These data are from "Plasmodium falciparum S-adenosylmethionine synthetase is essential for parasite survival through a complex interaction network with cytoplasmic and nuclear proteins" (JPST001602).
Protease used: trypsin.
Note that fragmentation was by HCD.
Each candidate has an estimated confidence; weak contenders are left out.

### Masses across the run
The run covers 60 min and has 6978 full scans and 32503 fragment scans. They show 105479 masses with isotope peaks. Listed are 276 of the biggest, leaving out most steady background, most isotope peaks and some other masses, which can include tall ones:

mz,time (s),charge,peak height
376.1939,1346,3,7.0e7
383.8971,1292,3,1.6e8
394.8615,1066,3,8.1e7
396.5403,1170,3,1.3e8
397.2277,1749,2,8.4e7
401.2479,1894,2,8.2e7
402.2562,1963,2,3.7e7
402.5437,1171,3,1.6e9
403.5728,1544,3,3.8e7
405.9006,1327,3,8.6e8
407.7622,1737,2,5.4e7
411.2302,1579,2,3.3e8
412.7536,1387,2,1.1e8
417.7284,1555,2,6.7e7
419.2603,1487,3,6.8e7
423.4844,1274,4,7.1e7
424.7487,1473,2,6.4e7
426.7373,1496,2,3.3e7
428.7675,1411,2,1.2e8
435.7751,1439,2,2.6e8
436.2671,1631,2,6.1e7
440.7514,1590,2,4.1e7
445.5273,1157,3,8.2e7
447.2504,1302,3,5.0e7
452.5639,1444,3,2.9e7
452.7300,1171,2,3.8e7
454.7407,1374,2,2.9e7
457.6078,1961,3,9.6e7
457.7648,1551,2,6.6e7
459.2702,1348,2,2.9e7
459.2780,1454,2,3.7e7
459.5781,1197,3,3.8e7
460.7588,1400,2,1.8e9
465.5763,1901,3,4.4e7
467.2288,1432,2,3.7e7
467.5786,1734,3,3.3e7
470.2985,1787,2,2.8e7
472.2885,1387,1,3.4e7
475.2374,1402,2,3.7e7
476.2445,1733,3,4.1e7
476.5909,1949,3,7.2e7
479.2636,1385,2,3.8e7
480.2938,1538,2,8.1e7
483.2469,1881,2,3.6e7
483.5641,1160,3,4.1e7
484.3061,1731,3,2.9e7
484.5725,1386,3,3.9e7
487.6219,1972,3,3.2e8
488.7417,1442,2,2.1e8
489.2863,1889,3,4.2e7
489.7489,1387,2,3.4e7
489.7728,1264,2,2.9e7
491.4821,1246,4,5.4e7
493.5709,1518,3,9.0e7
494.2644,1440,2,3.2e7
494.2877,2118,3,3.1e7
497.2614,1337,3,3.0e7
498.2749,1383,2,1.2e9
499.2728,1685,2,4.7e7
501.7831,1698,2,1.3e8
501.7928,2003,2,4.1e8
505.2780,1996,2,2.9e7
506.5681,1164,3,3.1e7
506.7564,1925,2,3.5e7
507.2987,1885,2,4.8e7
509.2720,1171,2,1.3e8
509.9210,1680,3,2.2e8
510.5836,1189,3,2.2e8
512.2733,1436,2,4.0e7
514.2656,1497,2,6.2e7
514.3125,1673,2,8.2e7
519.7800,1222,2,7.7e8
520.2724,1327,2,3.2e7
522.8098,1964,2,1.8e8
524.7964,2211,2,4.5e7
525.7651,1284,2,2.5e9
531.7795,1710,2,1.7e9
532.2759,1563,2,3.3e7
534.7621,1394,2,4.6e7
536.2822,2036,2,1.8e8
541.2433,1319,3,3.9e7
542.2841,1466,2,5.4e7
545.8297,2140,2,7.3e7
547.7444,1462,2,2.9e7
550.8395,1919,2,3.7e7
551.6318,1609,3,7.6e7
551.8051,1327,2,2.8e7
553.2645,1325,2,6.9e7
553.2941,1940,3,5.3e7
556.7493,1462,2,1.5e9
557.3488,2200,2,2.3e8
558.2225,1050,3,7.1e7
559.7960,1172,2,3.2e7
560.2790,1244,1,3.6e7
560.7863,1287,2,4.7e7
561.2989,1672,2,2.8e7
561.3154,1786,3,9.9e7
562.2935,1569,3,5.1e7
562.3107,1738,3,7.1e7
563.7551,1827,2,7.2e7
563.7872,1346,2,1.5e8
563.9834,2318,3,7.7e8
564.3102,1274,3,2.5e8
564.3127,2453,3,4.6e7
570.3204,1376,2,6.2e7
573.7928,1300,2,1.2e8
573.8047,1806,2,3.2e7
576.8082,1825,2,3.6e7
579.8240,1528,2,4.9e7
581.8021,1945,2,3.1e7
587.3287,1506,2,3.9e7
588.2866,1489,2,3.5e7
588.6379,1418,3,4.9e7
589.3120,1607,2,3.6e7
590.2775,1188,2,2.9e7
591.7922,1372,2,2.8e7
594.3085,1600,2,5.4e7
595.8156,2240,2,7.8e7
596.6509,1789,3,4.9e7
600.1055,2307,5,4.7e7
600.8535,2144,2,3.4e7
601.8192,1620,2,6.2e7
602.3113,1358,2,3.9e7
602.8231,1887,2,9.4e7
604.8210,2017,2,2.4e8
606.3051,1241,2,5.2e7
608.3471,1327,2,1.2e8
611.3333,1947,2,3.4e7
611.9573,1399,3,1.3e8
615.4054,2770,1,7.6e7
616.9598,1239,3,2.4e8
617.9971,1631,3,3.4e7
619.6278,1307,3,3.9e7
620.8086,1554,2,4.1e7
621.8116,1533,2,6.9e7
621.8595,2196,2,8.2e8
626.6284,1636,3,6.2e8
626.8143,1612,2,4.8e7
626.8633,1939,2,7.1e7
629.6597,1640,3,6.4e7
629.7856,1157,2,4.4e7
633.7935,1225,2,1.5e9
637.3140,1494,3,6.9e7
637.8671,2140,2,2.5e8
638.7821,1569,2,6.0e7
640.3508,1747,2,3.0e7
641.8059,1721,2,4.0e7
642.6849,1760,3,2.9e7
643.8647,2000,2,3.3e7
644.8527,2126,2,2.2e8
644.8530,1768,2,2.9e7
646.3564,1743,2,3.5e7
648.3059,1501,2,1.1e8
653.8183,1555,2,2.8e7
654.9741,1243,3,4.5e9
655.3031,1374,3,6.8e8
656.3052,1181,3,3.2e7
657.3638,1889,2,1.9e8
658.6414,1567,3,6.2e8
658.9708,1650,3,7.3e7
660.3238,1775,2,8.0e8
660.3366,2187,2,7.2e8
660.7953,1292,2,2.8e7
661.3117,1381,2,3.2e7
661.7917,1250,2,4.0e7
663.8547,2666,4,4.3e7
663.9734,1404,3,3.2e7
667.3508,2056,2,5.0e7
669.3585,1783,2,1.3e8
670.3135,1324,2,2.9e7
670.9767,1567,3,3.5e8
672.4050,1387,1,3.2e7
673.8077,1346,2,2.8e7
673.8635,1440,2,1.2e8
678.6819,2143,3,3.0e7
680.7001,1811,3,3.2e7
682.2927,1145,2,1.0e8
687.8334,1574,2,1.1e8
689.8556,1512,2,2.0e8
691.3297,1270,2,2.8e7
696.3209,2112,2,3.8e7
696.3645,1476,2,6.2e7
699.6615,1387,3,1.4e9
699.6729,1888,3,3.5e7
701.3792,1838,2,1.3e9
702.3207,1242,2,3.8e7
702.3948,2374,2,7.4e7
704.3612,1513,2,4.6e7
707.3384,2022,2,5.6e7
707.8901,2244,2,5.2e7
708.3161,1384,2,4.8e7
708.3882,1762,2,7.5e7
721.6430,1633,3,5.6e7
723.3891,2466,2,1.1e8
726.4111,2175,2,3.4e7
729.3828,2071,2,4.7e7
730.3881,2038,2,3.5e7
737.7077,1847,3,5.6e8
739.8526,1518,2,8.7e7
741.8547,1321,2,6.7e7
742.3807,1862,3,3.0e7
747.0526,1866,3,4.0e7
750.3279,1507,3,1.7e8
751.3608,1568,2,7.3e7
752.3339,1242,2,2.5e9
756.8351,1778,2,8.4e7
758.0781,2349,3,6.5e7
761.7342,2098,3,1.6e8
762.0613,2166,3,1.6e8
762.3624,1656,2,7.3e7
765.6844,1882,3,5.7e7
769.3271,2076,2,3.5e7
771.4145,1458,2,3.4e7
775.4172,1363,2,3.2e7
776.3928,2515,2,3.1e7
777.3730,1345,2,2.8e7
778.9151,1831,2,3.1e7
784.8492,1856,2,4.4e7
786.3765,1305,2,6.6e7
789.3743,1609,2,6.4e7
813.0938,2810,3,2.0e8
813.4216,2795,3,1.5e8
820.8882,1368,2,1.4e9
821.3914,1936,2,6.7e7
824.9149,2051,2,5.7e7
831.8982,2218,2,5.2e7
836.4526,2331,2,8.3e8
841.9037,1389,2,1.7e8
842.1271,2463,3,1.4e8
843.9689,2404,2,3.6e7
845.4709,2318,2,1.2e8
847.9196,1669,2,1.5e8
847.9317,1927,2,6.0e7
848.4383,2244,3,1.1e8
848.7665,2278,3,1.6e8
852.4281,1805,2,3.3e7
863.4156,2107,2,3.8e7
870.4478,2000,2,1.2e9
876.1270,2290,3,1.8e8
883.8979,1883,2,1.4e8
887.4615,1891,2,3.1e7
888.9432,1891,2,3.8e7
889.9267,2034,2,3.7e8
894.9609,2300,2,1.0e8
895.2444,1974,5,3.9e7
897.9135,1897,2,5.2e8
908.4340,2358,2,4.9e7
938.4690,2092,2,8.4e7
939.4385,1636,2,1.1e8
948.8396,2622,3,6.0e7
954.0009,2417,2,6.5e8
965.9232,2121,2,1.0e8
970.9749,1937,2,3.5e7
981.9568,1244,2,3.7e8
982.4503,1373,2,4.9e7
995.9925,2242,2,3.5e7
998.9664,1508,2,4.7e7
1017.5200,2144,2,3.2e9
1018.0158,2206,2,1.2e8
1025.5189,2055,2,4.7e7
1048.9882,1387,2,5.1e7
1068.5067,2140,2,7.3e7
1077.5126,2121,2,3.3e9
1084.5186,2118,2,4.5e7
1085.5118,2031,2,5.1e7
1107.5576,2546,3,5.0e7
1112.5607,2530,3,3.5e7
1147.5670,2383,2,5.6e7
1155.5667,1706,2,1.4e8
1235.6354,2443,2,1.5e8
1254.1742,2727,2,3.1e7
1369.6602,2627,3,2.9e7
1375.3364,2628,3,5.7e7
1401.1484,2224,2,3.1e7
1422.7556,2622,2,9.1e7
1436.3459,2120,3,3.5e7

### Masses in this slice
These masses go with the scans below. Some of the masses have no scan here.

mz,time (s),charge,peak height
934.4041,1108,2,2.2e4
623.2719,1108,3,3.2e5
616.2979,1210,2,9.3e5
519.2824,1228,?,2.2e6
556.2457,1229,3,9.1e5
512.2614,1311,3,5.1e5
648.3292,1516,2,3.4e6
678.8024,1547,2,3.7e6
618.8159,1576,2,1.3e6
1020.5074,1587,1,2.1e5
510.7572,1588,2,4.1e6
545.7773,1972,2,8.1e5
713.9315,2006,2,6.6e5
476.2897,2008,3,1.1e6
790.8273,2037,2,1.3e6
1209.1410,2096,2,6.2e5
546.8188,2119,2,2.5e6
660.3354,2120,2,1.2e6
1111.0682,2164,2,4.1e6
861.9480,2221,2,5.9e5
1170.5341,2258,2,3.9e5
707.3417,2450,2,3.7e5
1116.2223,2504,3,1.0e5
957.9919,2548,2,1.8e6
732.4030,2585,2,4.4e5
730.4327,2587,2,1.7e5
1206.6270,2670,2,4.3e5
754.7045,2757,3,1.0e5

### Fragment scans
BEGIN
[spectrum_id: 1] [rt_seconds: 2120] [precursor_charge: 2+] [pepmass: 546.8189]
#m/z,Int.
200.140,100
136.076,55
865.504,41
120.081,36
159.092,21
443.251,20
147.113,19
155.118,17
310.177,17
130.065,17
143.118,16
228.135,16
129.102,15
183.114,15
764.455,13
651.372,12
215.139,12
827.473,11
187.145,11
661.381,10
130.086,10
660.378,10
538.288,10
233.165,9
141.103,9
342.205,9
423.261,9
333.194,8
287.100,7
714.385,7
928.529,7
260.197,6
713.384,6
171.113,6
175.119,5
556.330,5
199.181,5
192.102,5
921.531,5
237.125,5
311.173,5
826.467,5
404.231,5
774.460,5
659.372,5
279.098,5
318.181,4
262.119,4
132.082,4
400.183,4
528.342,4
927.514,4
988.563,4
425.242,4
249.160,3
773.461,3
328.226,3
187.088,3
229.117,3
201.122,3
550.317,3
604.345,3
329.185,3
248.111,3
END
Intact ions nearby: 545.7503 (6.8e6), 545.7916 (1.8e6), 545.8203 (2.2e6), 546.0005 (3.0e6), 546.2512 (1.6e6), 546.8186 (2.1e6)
Putative IDs:
* NITLLDIYK	firm, 99%
Peak identities:
a2: 200.140
imm(Y): 136.076
y7: 865.504
internal-TLLD: 443.251
y1: 147.113
y2: 310.177
b2: 228.135
y1-18: 129.102
y6: 764.455
y5: 651.372
internal-IT: 215.139
internal-IT-28: 187.145
y1-17: 130.086
y4: 538.288
internal-LLD: 342.205
y3: 423.261
b3-18: 311.173
b4-17: 425.242
internal-ITL: 328.226
internal-LD: 229.117
internal-LD-28: 201.122
b3: 329.185

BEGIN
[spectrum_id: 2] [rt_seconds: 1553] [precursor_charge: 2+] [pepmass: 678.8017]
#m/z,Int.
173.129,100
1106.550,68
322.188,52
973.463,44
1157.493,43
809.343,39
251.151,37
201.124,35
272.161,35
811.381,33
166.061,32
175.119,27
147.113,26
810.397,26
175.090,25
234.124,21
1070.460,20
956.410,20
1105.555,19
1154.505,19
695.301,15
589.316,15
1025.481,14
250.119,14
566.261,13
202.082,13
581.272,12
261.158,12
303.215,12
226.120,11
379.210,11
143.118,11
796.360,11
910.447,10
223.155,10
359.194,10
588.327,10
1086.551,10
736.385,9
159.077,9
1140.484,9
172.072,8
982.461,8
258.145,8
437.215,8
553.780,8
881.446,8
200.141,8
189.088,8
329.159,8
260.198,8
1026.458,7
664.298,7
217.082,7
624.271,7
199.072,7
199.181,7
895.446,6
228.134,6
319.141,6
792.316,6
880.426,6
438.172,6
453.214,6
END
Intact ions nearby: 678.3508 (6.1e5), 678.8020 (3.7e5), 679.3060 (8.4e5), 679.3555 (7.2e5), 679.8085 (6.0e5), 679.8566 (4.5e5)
Putative IDs:
* AMEDVMVQYDR	good, 90%
Peak identities:
y6: 811.381
y1: 175.119
a2: 175.090
y9: 1154.505
y8: 1025.481
y4: 581.272
y7: 910.447
y3: 453.214
Probable second peptide in the scan: RGNFLFTSESVNEGHPDK (3+), giving y1 147.113, y3 359.194, b5 588.327, y7 796.360, y9 982.461

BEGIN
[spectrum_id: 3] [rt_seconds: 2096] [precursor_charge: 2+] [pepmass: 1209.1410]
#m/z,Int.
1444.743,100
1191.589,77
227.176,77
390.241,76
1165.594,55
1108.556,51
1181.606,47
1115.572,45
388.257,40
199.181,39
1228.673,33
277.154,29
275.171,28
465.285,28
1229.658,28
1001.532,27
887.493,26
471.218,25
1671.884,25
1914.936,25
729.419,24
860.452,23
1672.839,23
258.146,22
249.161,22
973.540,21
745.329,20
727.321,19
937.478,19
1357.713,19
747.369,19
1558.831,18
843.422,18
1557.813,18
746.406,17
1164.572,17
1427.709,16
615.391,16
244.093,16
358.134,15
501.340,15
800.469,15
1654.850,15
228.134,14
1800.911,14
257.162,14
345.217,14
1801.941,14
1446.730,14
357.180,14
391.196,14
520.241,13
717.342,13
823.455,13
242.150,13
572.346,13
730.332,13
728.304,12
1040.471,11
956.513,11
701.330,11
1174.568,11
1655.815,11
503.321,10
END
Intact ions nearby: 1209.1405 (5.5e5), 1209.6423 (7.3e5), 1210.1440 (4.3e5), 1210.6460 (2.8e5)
Putative IDs:
* IIYLNENISELNNSANNIIQK	firm, 99%
Peak identities:
y13: 1444.743
b2: 227.176
b3: 390.241
y10: 1115.572
y3: 388.257
a2: 199.181
y11: 1228.673
internal-IY: 277.154
y2: 275.171
y9: 1001.532
y8: 887.493
internal-LNEN: 471.218
y15: 1671.884
y17: 1914.936
y6: 729.419
b7: 860.452
y2-17: 258.146
internal-IY-28: 249.161
b8: 973.540
y12: 1357.713
b7-17: 843.422
y14: 1557.813
b6: 746.406
y13-17: 1427.709
y5: 615.391
internal-NE: 244.093
internal-NEN: 358.134
y4: 501.340
y7: 800.469
y15-17: 1654.850
internal-LN: 228.134
y16: 1800.911
y2-18: 257.162
internal-LNE: 357.180
internal-YLN: 391.196
internal-YLNE: 520.241
internal-IQ: 242.150
b8-17: 956.513
b4: 503.321

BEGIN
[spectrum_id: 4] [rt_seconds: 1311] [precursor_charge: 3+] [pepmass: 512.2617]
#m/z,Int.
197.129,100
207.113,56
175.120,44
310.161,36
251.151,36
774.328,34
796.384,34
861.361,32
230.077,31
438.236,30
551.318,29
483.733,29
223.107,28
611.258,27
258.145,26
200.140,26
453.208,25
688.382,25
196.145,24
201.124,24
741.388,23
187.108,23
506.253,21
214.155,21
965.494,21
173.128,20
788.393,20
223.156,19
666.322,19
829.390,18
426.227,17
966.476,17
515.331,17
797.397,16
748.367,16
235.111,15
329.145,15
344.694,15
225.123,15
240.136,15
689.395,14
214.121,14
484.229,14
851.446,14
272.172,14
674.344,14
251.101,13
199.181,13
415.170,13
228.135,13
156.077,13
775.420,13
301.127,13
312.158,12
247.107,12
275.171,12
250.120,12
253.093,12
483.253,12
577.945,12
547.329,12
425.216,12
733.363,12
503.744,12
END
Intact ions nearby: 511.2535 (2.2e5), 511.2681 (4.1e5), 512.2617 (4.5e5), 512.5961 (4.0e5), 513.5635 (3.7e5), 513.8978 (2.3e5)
Putative IDs:
* QLNDVNYHIYQK	firm, 99%
Peak identities:
y3: 438.236
y4: 551.318
b8-18^2: 483.733
y2-17: 258.145
b4-18: 453.208
y5: 688.382
parent-18^3: 506.253
a2: 214.155
y7: 965.494
b6-18: 666.322
b7-18: 829.390
y6^2: 426.227
internal-NDV: 329.145
y5^2: 344.694
b2-17: 225.123
b8-17^2: 484.229
y6: 851.446
y2: 275.171
y7^2: 483.253

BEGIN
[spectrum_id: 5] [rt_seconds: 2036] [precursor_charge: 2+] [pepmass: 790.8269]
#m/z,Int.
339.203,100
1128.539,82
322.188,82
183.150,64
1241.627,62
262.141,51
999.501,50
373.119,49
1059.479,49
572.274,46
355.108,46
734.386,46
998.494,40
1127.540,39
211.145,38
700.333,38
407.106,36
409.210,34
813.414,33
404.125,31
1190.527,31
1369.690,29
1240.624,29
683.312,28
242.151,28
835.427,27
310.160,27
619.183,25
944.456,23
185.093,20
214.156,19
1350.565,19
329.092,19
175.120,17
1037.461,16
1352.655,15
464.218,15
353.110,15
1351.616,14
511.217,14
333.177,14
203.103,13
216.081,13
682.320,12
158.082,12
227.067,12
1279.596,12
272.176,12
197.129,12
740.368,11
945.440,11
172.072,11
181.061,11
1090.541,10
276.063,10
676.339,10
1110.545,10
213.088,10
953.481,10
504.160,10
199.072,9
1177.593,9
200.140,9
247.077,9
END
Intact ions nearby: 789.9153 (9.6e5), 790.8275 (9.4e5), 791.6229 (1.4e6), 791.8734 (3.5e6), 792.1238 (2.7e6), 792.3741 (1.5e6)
Putative IDs:
* ETC(cam)MDMIQYFDK	firm, 99%
Peak identities:
y2: 262.141
b3-18: 373.119
y8: 1059.479
y4: 572.274
y5: 700.333
internal-C(cam)MD: 407.106
y3: 409.210
y6: 813.414
y9: 1190.527
y5-17: 683.312
b5-18: 619.183
y7: 944.456
y10: 1350.565
y7-17^2: 464.218
a2: 203.103
y5-18: 682.320
b2-18: 213.088
b4-18: 504.160

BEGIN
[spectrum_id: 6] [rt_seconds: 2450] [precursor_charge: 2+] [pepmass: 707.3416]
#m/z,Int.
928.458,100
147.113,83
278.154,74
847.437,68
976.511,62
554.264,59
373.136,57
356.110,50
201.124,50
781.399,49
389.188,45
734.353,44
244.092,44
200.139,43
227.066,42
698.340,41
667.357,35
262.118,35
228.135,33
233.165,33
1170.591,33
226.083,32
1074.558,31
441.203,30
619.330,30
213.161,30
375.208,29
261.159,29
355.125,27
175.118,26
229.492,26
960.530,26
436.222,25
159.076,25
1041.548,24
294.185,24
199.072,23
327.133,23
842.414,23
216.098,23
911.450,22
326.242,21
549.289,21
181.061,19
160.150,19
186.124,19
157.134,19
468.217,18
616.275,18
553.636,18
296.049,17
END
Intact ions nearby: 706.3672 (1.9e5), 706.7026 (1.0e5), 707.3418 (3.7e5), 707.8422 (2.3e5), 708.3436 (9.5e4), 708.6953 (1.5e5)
Putative IDs:
* QDEIFNIFEMK	firm, 99%
Peak identities:
y7: 928.458
y1: 147.113
y2: 278.154
y4: 554.264
b3: 373.136
b3-17: 356.110
y6: 781.399
y3-18: 389.188
b2: 244.092
internal-NI-28: 200.139
b2-17: 227.066
parent-18^2: 698.340
y5: 667.357
internal-FN: 262.118
internal-NI: 228.135
internal-IF-28: 233.165
y9: 1170.591
b2-18: 226.083
internal-IF: 261.159
b3-18: 355.125
y8: 1041.548
b7-18: 842.414
a2: 216.098
y7-17: 911.450
b4-18: 468.217

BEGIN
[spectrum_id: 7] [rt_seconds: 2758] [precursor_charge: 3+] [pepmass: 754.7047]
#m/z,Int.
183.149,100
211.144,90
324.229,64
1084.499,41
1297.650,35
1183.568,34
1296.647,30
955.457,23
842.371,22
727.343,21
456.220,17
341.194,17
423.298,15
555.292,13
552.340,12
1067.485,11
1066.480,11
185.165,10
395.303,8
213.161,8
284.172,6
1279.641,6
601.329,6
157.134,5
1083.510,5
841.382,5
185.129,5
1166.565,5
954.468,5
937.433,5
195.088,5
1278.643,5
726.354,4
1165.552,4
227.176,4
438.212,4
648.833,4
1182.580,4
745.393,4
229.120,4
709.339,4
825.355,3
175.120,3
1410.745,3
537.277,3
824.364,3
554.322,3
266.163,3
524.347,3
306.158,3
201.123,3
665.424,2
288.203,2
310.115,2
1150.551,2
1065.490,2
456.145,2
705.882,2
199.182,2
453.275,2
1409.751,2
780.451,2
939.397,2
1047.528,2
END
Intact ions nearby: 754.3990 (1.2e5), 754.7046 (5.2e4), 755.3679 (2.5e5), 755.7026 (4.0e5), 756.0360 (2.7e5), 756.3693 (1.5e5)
Putative IDs: no peptide assigned

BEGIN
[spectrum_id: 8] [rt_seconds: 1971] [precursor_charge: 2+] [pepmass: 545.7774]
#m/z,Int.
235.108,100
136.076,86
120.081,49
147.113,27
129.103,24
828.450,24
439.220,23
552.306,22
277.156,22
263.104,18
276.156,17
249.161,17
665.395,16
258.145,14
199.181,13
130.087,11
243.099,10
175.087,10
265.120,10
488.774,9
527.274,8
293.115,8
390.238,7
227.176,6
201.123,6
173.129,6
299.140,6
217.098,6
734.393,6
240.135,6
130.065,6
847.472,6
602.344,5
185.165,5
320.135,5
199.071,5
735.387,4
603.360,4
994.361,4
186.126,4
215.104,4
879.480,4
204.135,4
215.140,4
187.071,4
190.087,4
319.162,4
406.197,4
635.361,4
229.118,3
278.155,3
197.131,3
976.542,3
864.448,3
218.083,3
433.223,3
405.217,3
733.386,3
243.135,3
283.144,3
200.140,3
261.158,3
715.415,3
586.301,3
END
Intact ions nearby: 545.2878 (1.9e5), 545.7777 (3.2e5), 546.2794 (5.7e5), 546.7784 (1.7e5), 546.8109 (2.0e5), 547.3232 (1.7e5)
Putative IDs:
* DFYILYEK	firm, 99%
Peak identities:
a2: 235.108
imm(Y): 136.076
imm(F): 120.081
y1: 147.113
y1-18: 129.103
y6: 828.450
y3: 439.220
y4: 552.306
internal-YI: 277.156
b2: 263.104
y2: 276.156
internal-YI-28: 249.161
y5: 665.395
y2-18: 258.145
internal-IL-28: 199.181
y1-17: 130.087
internal-YE-28: 265.120
internal-YE: 293.115
internal-YIL: 390.238
internal-IL: 227.176
internal-LYE: 406.197

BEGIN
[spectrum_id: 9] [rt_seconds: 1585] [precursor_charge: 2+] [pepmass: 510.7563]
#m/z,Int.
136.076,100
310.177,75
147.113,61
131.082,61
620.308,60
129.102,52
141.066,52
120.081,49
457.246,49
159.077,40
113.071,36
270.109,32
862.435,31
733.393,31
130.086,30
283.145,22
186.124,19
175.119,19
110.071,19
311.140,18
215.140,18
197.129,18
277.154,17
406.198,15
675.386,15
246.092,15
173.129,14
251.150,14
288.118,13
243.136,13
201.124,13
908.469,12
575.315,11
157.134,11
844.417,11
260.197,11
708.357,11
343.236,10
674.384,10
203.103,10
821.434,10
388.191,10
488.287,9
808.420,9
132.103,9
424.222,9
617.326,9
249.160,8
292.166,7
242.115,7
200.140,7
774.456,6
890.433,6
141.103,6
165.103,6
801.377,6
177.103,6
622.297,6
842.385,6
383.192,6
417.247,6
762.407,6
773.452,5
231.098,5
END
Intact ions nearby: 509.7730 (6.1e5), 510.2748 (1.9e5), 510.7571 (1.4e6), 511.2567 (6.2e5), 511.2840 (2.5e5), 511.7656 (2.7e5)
Putative IDs:
* GTEIYFYK	firm, 99%
Peak identities:
imm(Y): 136.076
y2: 310.177
y1: 147.113
a2: 131.082
y4: 620.308
y1-18: 129.102
b2-18: 141.066
imm(F): 120.081
y3: 457.246
b2: 159.077
b3-18: 270.109
y6: 862.435
y5: 733.393
y1-17: 130.086
internal-YF-28: 283.145
internal-YF: 311.140
internal-EI-28: 215.140
internal-IY: 277.154
internal-EIY: 406.198
b3: 288.118
internal-EI: 243.136
y6-18: 844.417
internal-TE-28: 203.103
internal-IYF: 424.222
internal-IY-28: 249.160
y2-18: 292.166
b4-18: 383.192
internal-TE: 231.098

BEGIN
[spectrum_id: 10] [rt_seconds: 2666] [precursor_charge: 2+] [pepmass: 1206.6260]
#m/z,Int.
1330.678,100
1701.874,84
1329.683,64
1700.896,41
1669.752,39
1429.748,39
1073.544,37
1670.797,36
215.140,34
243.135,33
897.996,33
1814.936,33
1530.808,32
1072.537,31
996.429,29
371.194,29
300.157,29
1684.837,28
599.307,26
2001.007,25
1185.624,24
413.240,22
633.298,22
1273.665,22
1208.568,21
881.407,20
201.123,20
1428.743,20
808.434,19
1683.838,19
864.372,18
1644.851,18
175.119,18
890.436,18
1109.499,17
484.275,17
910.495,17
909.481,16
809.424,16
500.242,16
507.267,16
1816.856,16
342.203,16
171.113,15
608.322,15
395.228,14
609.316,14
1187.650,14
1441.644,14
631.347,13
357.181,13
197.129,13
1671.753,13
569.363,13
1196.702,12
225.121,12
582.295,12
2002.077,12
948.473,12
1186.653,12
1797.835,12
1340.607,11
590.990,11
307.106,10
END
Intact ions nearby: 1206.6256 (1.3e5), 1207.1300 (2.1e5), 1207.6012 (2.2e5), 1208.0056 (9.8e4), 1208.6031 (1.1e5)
Putative IDs:
* ELVAGEIGNTVGSIYTSLTGFQR	firm, 99%
Peak identities:
y12 iso1: 1330.678
y12: 1329.683
y9 iso1: 1073.544
a2: 215.140
b2: 243.135
y9: 1072.537
internal-AGEI: 371.194
internal-GEI: 300.157
y16-17 iso1: 1684.837
b6: 599.307
y10: 1185.624
b4: 413.240
y13: 1428.743
y7: 808.434
y16-17: 1683.838
y1: 175.119
y8: 909.481
y4: 507.267
b3: 342.203
y5: 608.322
b4-18: 395.228
b2-18: 225.121

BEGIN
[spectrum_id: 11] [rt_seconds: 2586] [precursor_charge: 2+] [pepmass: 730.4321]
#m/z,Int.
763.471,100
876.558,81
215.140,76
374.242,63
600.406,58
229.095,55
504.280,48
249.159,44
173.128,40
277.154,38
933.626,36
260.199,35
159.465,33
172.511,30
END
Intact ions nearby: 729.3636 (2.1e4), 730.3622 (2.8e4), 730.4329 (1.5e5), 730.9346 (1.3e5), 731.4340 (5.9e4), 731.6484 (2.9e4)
Putative IDs:
* ELNNLLYIINIK	good, 90%
Peak identities:
y6: 763.471
y7: 876.558
a2: 215.140
y3: 374.242
y5: 600.406
internal-NN: 229.095
internal-NLLY: 504.280
internal-LY-28: 249.159
internal-LY: 277.154
y2: 260.199

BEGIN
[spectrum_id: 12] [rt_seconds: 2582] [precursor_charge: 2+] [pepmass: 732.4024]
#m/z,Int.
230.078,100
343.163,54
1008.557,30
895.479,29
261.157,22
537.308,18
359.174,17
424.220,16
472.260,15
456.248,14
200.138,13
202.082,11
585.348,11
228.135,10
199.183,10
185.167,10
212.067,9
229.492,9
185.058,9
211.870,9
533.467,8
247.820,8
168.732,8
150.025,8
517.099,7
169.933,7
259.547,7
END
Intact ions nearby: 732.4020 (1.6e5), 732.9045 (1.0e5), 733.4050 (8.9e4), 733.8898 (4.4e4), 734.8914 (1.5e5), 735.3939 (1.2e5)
Putative IDs:
* DNLLIMNILYNK	firm, 99%
Peak identities:
b2: 230.078
b3: 343.163
y8: 1008.557
y7: 895.479
y2: 261.157
y4: 537.308
internal-IMN: 359.174
y3: 424.220
internal-LIMN: 472.260
b4: 456.248
internal-NL-28: 200.138
a2: 202.082
internal-NL: 228.135
b2-18: 212.067

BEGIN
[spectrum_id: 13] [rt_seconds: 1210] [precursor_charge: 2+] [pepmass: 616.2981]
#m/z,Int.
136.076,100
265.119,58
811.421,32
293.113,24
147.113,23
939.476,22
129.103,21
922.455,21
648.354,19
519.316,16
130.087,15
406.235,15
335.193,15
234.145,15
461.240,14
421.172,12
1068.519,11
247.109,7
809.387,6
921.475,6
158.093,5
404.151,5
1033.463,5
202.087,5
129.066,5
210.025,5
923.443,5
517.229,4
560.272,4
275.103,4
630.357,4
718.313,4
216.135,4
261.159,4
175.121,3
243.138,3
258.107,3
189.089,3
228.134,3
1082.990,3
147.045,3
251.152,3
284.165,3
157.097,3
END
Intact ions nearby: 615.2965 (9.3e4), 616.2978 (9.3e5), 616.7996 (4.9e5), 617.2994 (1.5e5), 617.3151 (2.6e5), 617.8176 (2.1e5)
Putative IDs:
* YEQYELATSK	firm, 99%
Peak identities:
imm(Y): 136.076
a2: 265.119
y7: 811.421
b2: 293.113
y1: 147.113
y8: 939.476
y1-18: 129.103
y8-17: 922.455
y6: 648.354
y5: 519.316
y1-17: 130.087
y4: 406.235
y3: 335.193
y2: 234.145
y8-18^2: 461.240
b3: 421.172
y9: 1068.519
y8-18: 921.475
b3-17: 404.151
b2-18: 275.103
y6-18: 630.357
y2-18: 216.135
internal-EQ: 258.107
internal-TS: 189.089
y5-18^2: 251.152

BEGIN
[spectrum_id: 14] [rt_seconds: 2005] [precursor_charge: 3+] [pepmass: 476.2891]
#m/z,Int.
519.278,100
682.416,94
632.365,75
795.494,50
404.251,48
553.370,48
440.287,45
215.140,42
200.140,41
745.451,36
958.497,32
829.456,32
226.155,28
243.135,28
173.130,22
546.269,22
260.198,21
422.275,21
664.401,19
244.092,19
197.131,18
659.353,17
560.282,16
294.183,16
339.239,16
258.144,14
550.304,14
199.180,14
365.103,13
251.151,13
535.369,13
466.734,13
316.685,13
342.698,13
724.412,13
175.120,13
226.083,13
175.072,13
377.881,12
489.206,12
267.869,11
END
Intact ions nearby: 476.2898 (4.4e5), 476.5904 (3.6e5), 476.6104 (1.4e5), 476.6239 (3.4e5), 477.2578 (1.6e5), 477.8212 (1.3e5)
Putative IDs:
* KPITIELLDGSIK	firm, 99%
Peak identities:
y5: 519.278
b6: 682.416
y6: 632.365
b7: 795.494
y4: 404.251
b5: 553.370
b4: 440.287
internal-IT: 215.140
y7: 745.451
b2: 226.155
internal-IE: 243.135
y2: 260.198
b4-18: 422.275
b6-18: 664.401
internal-IT-18: 197.131
b3: 339.239
internal-GSI: 258.144
b5-18: 535.369
y6^2: 316.685

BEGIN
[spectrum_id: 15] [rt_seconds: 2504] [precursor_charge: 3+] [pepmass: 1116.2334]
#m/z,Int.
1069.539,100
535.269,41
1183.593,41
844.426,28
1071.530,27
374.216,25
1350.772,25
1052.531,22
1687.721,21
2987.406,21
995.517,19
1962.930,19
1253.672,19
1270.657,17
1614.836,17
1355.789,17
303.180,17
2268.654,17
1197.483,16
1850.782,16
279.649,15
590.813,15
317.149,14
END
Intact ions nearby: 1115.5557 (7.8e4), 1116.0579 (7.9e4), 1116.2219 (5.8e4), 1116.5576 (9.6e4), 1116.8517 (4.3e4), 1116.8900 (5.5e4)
Putative IDs:
* AGGLGINLTSADTVIIYDSDWNPQNDLQAGAR via the M+1 peak	tentative, 50%
* anything else	tentative, 50%
Peak identities:
y10: 1069.539
y10^2: 535.269
y11: 1183.593
y8: 844.426
y4: 374.216
b12-18: 1052.531
y17: 1962.930
b14: 1270.657
y3: 303.180

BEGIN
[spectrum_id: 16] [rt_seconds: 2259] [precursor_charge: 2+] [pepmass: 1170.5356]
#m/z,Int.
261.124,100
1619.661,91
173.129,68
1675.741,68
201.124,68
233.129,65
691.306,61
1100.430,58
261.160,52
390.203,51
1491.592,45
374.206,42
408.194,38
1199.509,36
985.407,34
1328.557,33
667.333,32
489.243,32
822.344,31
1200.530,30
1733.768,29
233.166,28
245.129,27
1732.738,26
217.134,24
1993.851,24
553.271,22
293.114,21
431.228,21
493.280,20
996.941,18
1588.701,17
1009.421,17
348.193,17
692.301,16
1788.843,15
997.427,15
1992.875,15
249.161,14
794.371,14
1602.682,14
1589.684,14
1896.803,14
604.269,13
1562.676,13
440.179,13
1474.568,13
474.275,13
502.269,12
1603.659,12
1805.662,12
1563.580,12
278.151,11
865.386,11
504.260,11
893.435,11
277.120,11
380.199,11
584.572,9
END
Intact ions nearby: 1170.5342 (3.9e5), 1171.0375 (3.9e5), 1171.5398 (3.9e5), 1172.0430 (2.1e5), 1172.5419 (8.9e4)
Putative IDs:
* TVFPYIGAYEVDYMSDNNNK	firm, 99%
Peak identities:
internal-PY: 261.124
y14: 1619.661
a2: 173.129
b2: 201.124
internal-PY-28: 233.129
y6: 691.306
y9: 1100.430
y2: 261.160
y12: 1491.592
internal-PYI: 374.206
internal-FPY: 408.194
y10: 1199.509
y8: 985.407
y11: 1328.557
y4: 489.243
y7: 822.344
internal-FP: 245.129
y15: 1732.738
internal-FP-28: 217.134
internal-YE: 293.114
internal-PYIG: 431.228
y17^2: 996.941
b3: 348.193
y17: 1992.875
y5: 604.269
y12-17: 1474.568
internal-PYIGA: 502.269

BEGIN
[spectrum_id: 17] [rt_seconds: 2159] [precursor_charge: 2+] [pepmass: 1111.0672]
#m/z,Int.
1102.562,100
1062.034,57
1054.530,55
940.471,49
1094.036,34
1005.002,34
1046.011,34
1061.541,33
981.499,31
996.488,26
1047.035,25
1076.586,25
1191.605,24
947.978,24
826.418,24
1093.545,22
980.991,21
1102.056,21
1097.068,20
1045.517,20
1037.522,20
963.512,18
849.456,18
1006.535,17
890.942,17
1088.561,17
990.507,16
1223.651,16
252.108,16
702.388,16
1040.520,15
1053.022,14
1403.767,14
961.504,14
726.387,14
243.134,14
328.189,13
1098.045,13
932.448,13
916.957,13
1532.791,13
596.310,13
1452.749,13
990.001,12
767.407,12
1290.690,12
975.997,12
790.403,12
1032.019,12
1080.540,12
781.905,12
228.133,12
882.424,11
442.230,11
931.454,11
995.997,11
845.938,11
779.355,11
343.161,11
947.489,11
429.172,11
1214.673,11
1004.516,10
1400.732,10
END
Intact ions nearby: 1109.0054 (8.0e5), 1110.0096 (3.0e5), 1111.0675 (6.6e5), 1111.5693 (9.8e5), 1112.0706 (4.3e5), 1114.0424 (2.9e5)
Putative IDs: no reliable match

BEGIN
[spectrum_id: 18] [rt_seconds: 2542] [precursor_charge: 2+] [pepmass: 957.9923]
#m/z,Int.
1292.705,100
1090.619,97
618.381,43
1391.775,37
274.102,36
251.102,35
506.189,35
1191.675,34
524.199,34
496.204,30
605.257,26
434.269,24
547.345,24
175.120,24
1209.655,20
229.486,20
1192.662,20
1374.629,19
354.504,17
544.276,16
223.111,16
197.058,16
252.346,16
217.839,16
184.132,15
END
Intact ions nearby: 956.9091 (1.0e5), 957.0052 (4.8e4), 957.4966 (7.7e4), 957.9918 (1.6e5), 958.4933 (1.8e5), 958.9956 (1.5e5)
Putative IDs:
* SGESYVTTPFDIALSISK	good, 90%
Peak identities:
y12: 1292.705
y10: 1090.619
y6: 618.381
y13: 1391.775
b3: 274.102
internal-SY: 251.102
b5-18: 506.189
y11: 1191.675
b5: 524.199
a5: 496.204
b6-18: 605.257
y4: 434.269
y5: 547.345
internal-PFDIA: 544.276

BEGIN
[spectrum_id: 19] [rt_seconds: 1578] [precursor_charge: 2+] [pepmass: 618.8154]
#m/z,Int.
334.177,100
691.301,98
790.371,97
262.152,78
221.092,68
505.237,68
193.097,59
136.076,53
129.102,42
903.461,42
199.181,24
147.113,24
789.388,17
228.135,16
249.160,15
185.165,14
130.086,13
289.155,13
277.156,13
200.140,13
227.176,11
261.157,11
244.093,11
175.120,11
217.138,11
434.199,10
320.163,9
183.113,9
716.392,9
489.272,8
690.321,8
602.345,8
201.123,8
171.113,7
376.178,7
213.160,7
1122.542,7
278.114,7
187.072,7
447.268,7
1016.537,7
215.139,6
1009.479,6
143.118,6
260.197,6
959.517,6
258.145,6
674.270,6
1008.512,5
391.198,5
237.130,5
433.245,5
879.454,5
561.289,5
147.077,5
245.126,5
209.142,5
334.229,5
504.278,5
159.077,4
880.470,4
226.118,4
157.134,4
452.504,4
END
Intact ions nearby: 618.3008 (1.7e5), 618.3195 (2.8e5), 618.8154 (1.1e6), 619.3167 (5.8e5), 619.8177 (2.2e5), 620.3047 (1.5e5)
Putative IDs:
* GYLIVAN(deam)AGDSR	firm, 98%
Peak identities:
b3: 334.177
y7: 691.301
y8: 790.371
y2: 262.152
b2: 221.092
y5: 505.237
a2: 193.097
imm(Y): 136.076
y9: 903.461
internal-LI-28: 199.181
internal-YL-28: 249.160
internal-IV-28: 185.165
internal-YL: 277.156
internal-LI: 227.176
internal-N(deam)AG: 244.093
y1: 175.120
y4: 434.199
internal-VA: 171.113
internal-IV: 213.160
internal-AN(deam): 187.072
y10: 1016.537
internal-VA-28: 143.118
y7-17: 674.270
y2-17: 245.126
internal-AN(deam)-28: 159.077

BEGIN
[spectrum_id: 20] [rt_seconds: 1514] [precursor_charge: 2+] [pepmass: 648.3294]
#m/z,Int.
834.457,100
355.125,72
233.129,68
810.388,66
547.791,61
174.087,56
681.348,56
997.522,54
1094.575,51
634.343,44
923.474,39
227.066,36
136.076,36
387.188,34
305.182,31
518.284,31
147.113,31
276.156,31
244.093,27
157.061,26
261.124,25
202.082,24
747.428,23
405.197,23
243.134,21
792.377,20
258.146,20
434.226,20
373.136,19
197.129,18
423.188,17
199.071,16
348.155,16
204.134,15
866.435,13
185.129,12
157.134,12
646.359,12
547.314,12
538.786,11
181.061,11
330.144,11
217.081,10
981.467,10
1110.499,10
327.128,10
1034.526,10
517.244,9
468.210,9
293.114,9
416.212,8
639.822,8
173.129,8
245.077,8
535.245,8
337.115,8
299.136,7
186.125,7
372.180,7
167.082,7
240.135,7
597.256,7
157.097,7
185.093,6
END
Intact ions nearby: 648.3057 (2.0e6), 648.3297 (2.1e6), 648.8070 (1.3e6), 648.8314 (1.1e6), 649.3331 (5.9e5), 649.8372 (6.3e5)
Putative IDs:
* NSPYSLSIETGK	firm, 99%
Peak identities:
y8: 834.457
y10^2: 547.791
a2: 174.087
y9: 997.522
y10: 1094.575
y6: 634.343
imm(Y): 136.076
y3: 305.182
y1: 147.113
b2: 202.082
y7: 747.428
y4: 434.226
internal-SPY: 348.155
y2: 204.134
y5: 547.314
y10-18^2: 538.786
internal-SPY-18: 330.144
y4-18: 416.212
parent-17^2: 639.822
b3: 299.136
y2-18: 186.125
Probable second peptide in the scan: EDQLEYLEEK (2+), giving b2 245.077, y2 276.156, b3 373.136, y3 405.197, y4 518.284, y5 681.348, y6 810.388, y7 923.474

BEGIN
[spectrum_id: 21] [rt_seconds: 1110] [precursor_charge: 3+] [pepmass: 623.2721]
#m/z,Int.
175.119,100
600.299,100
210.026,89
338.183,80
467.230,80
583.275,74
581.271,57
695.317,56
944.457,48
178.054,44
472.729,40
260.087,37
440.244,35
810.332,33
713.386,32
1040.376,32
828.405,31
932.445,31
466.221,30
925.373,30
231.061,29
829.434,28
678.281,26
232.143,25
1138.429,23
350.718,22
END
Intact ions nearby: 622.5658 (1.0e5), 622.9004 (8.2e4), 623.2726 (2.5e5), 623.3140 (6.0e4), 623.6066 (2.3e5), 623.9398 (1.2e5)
Putative IDs:
* KIDNELDDDDNNEYR	firm, 99%
Peak identities:
y1: 175.119
b5: 600.299
y2: 338.183
y3: 467.230
b5-17: 583.275
y4: 581.271
y5: 695.317
y6: 810.332
b6: 713.386
y8: 1040.376
b7: 828.405
y7: 925.373
internal-DD: 231.061
y5-17: 678.281

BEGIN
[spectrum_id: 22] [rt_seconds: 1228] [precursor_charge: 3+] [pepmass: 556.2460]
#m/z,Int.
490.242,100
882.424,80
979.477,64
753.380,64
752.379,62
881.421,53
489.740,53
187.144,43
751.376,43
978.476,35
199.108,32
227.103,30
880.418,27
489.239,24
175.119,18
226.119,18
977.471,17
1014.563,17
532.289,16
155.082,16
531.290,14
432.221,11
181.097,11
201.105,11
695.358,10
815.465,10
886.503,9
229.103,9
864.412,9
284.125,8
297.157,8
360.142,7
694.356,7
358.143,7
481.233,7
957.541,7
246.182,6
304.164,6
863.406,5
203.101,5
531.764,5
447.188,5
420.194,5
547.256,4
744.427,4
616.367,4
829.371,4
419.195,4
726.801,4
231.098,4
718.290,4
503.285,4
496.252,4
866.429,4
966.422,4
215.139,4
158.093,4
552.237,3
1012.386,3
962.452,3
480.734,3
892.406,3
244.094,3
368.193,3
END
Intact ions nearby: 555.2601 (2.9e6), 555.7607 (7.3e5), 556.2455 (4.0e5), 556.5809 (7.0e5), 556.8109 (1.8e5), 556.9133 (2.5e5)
Putative IDs: no confident match

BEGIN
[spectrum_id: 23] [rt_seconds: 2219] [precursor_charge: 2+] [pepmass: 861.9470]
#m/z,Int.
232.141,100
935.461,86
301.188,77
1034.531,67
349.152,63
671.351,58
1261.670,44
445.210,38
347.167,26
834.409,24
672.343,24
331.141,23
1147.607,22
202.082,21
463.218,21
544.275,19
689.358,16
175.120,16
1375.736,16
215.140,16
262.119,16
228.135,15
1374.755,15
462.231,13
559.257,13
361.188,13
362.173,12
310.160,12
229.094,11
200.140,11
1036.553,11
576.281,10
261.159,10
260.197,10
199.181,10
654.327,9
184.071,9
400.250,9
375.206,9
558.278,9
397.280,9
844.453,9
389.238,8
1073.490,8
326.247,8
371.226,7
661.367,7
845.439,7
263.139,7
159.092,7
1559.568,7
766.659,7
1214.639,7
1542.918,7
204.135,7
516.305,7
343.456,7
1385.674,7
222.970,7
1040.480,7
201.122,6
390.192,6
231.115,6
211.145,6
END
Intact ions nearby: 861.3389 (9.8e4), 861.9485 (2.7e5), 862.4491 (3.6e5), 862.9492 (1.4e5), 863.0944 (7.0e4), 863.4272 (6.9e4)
Putative IDs:
* M(ox)VKSNLVSSSVNQASR	speculative, 30%
* anything else	fair, 70%
Peak identities:
y9: 935.461
y10: 1034.531
b6-18: 671.351
y12: 1261.670
b4-17: 445.210
b6-17: 672.343
y11: 1147.607
b6: 689.358
y1: 175.120
b4: 462.231
b5-17: 559.257
b5: 576.281
b3: 375.206
b5-18: 558.278
a6: 661.367

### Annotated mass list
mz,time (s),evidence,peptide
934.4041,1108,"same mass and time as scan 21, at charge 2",KIDNELDDDDNNEYR
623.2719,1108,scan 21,KIDNELDDDDNNEYR
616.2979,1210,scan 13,YEQYELATSK
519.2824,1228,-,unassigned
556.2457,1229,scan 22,unassigned
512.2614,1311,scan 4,QLNDVNYHIYQK
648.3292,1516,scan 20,NSPYSLSIETGK
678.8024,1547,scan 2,AMEDVMVQYDR
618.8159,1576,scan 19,GYLIVAN(deam)AGDSR
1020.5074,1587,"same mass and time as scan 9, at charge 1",GTEIYFYK
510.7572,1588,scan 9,GTEIYFYK
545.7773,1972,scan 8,DFYILYEK
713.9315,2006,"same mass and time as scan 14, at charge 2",KPITIELLDGSIK
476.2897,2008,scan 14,KPITIELLDGSIK
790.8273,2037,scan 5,ETC(cam)MDMIQYFDK
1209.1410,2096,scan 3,IIYLNENISELNNSANNIIQK
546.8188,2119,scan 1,NITLLDIYK
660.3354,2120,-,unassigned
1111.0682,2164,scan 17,unassigned
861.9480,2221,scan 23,M(ox)VKSNLVSSSVNQASR (only a guess)
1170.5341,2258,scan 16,TVFPYIGAYEVDYMSDNNNK
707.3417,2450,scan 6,QDEIFNIFEMK
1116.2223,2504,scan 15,AGGLGINLTSADTVIIYDSDWNPQNDLQAGAR via the M+1 peak (uncertain)
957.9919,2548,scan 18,SGESYVTTPFDIALSISK
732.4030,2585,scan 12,DNLLIMNILYNK
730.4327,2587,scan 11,ELNNLLYIINIK
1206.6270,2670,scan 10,ELVAGEIGNTVGSIYTSLTGFQR
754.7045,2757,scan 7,unassigned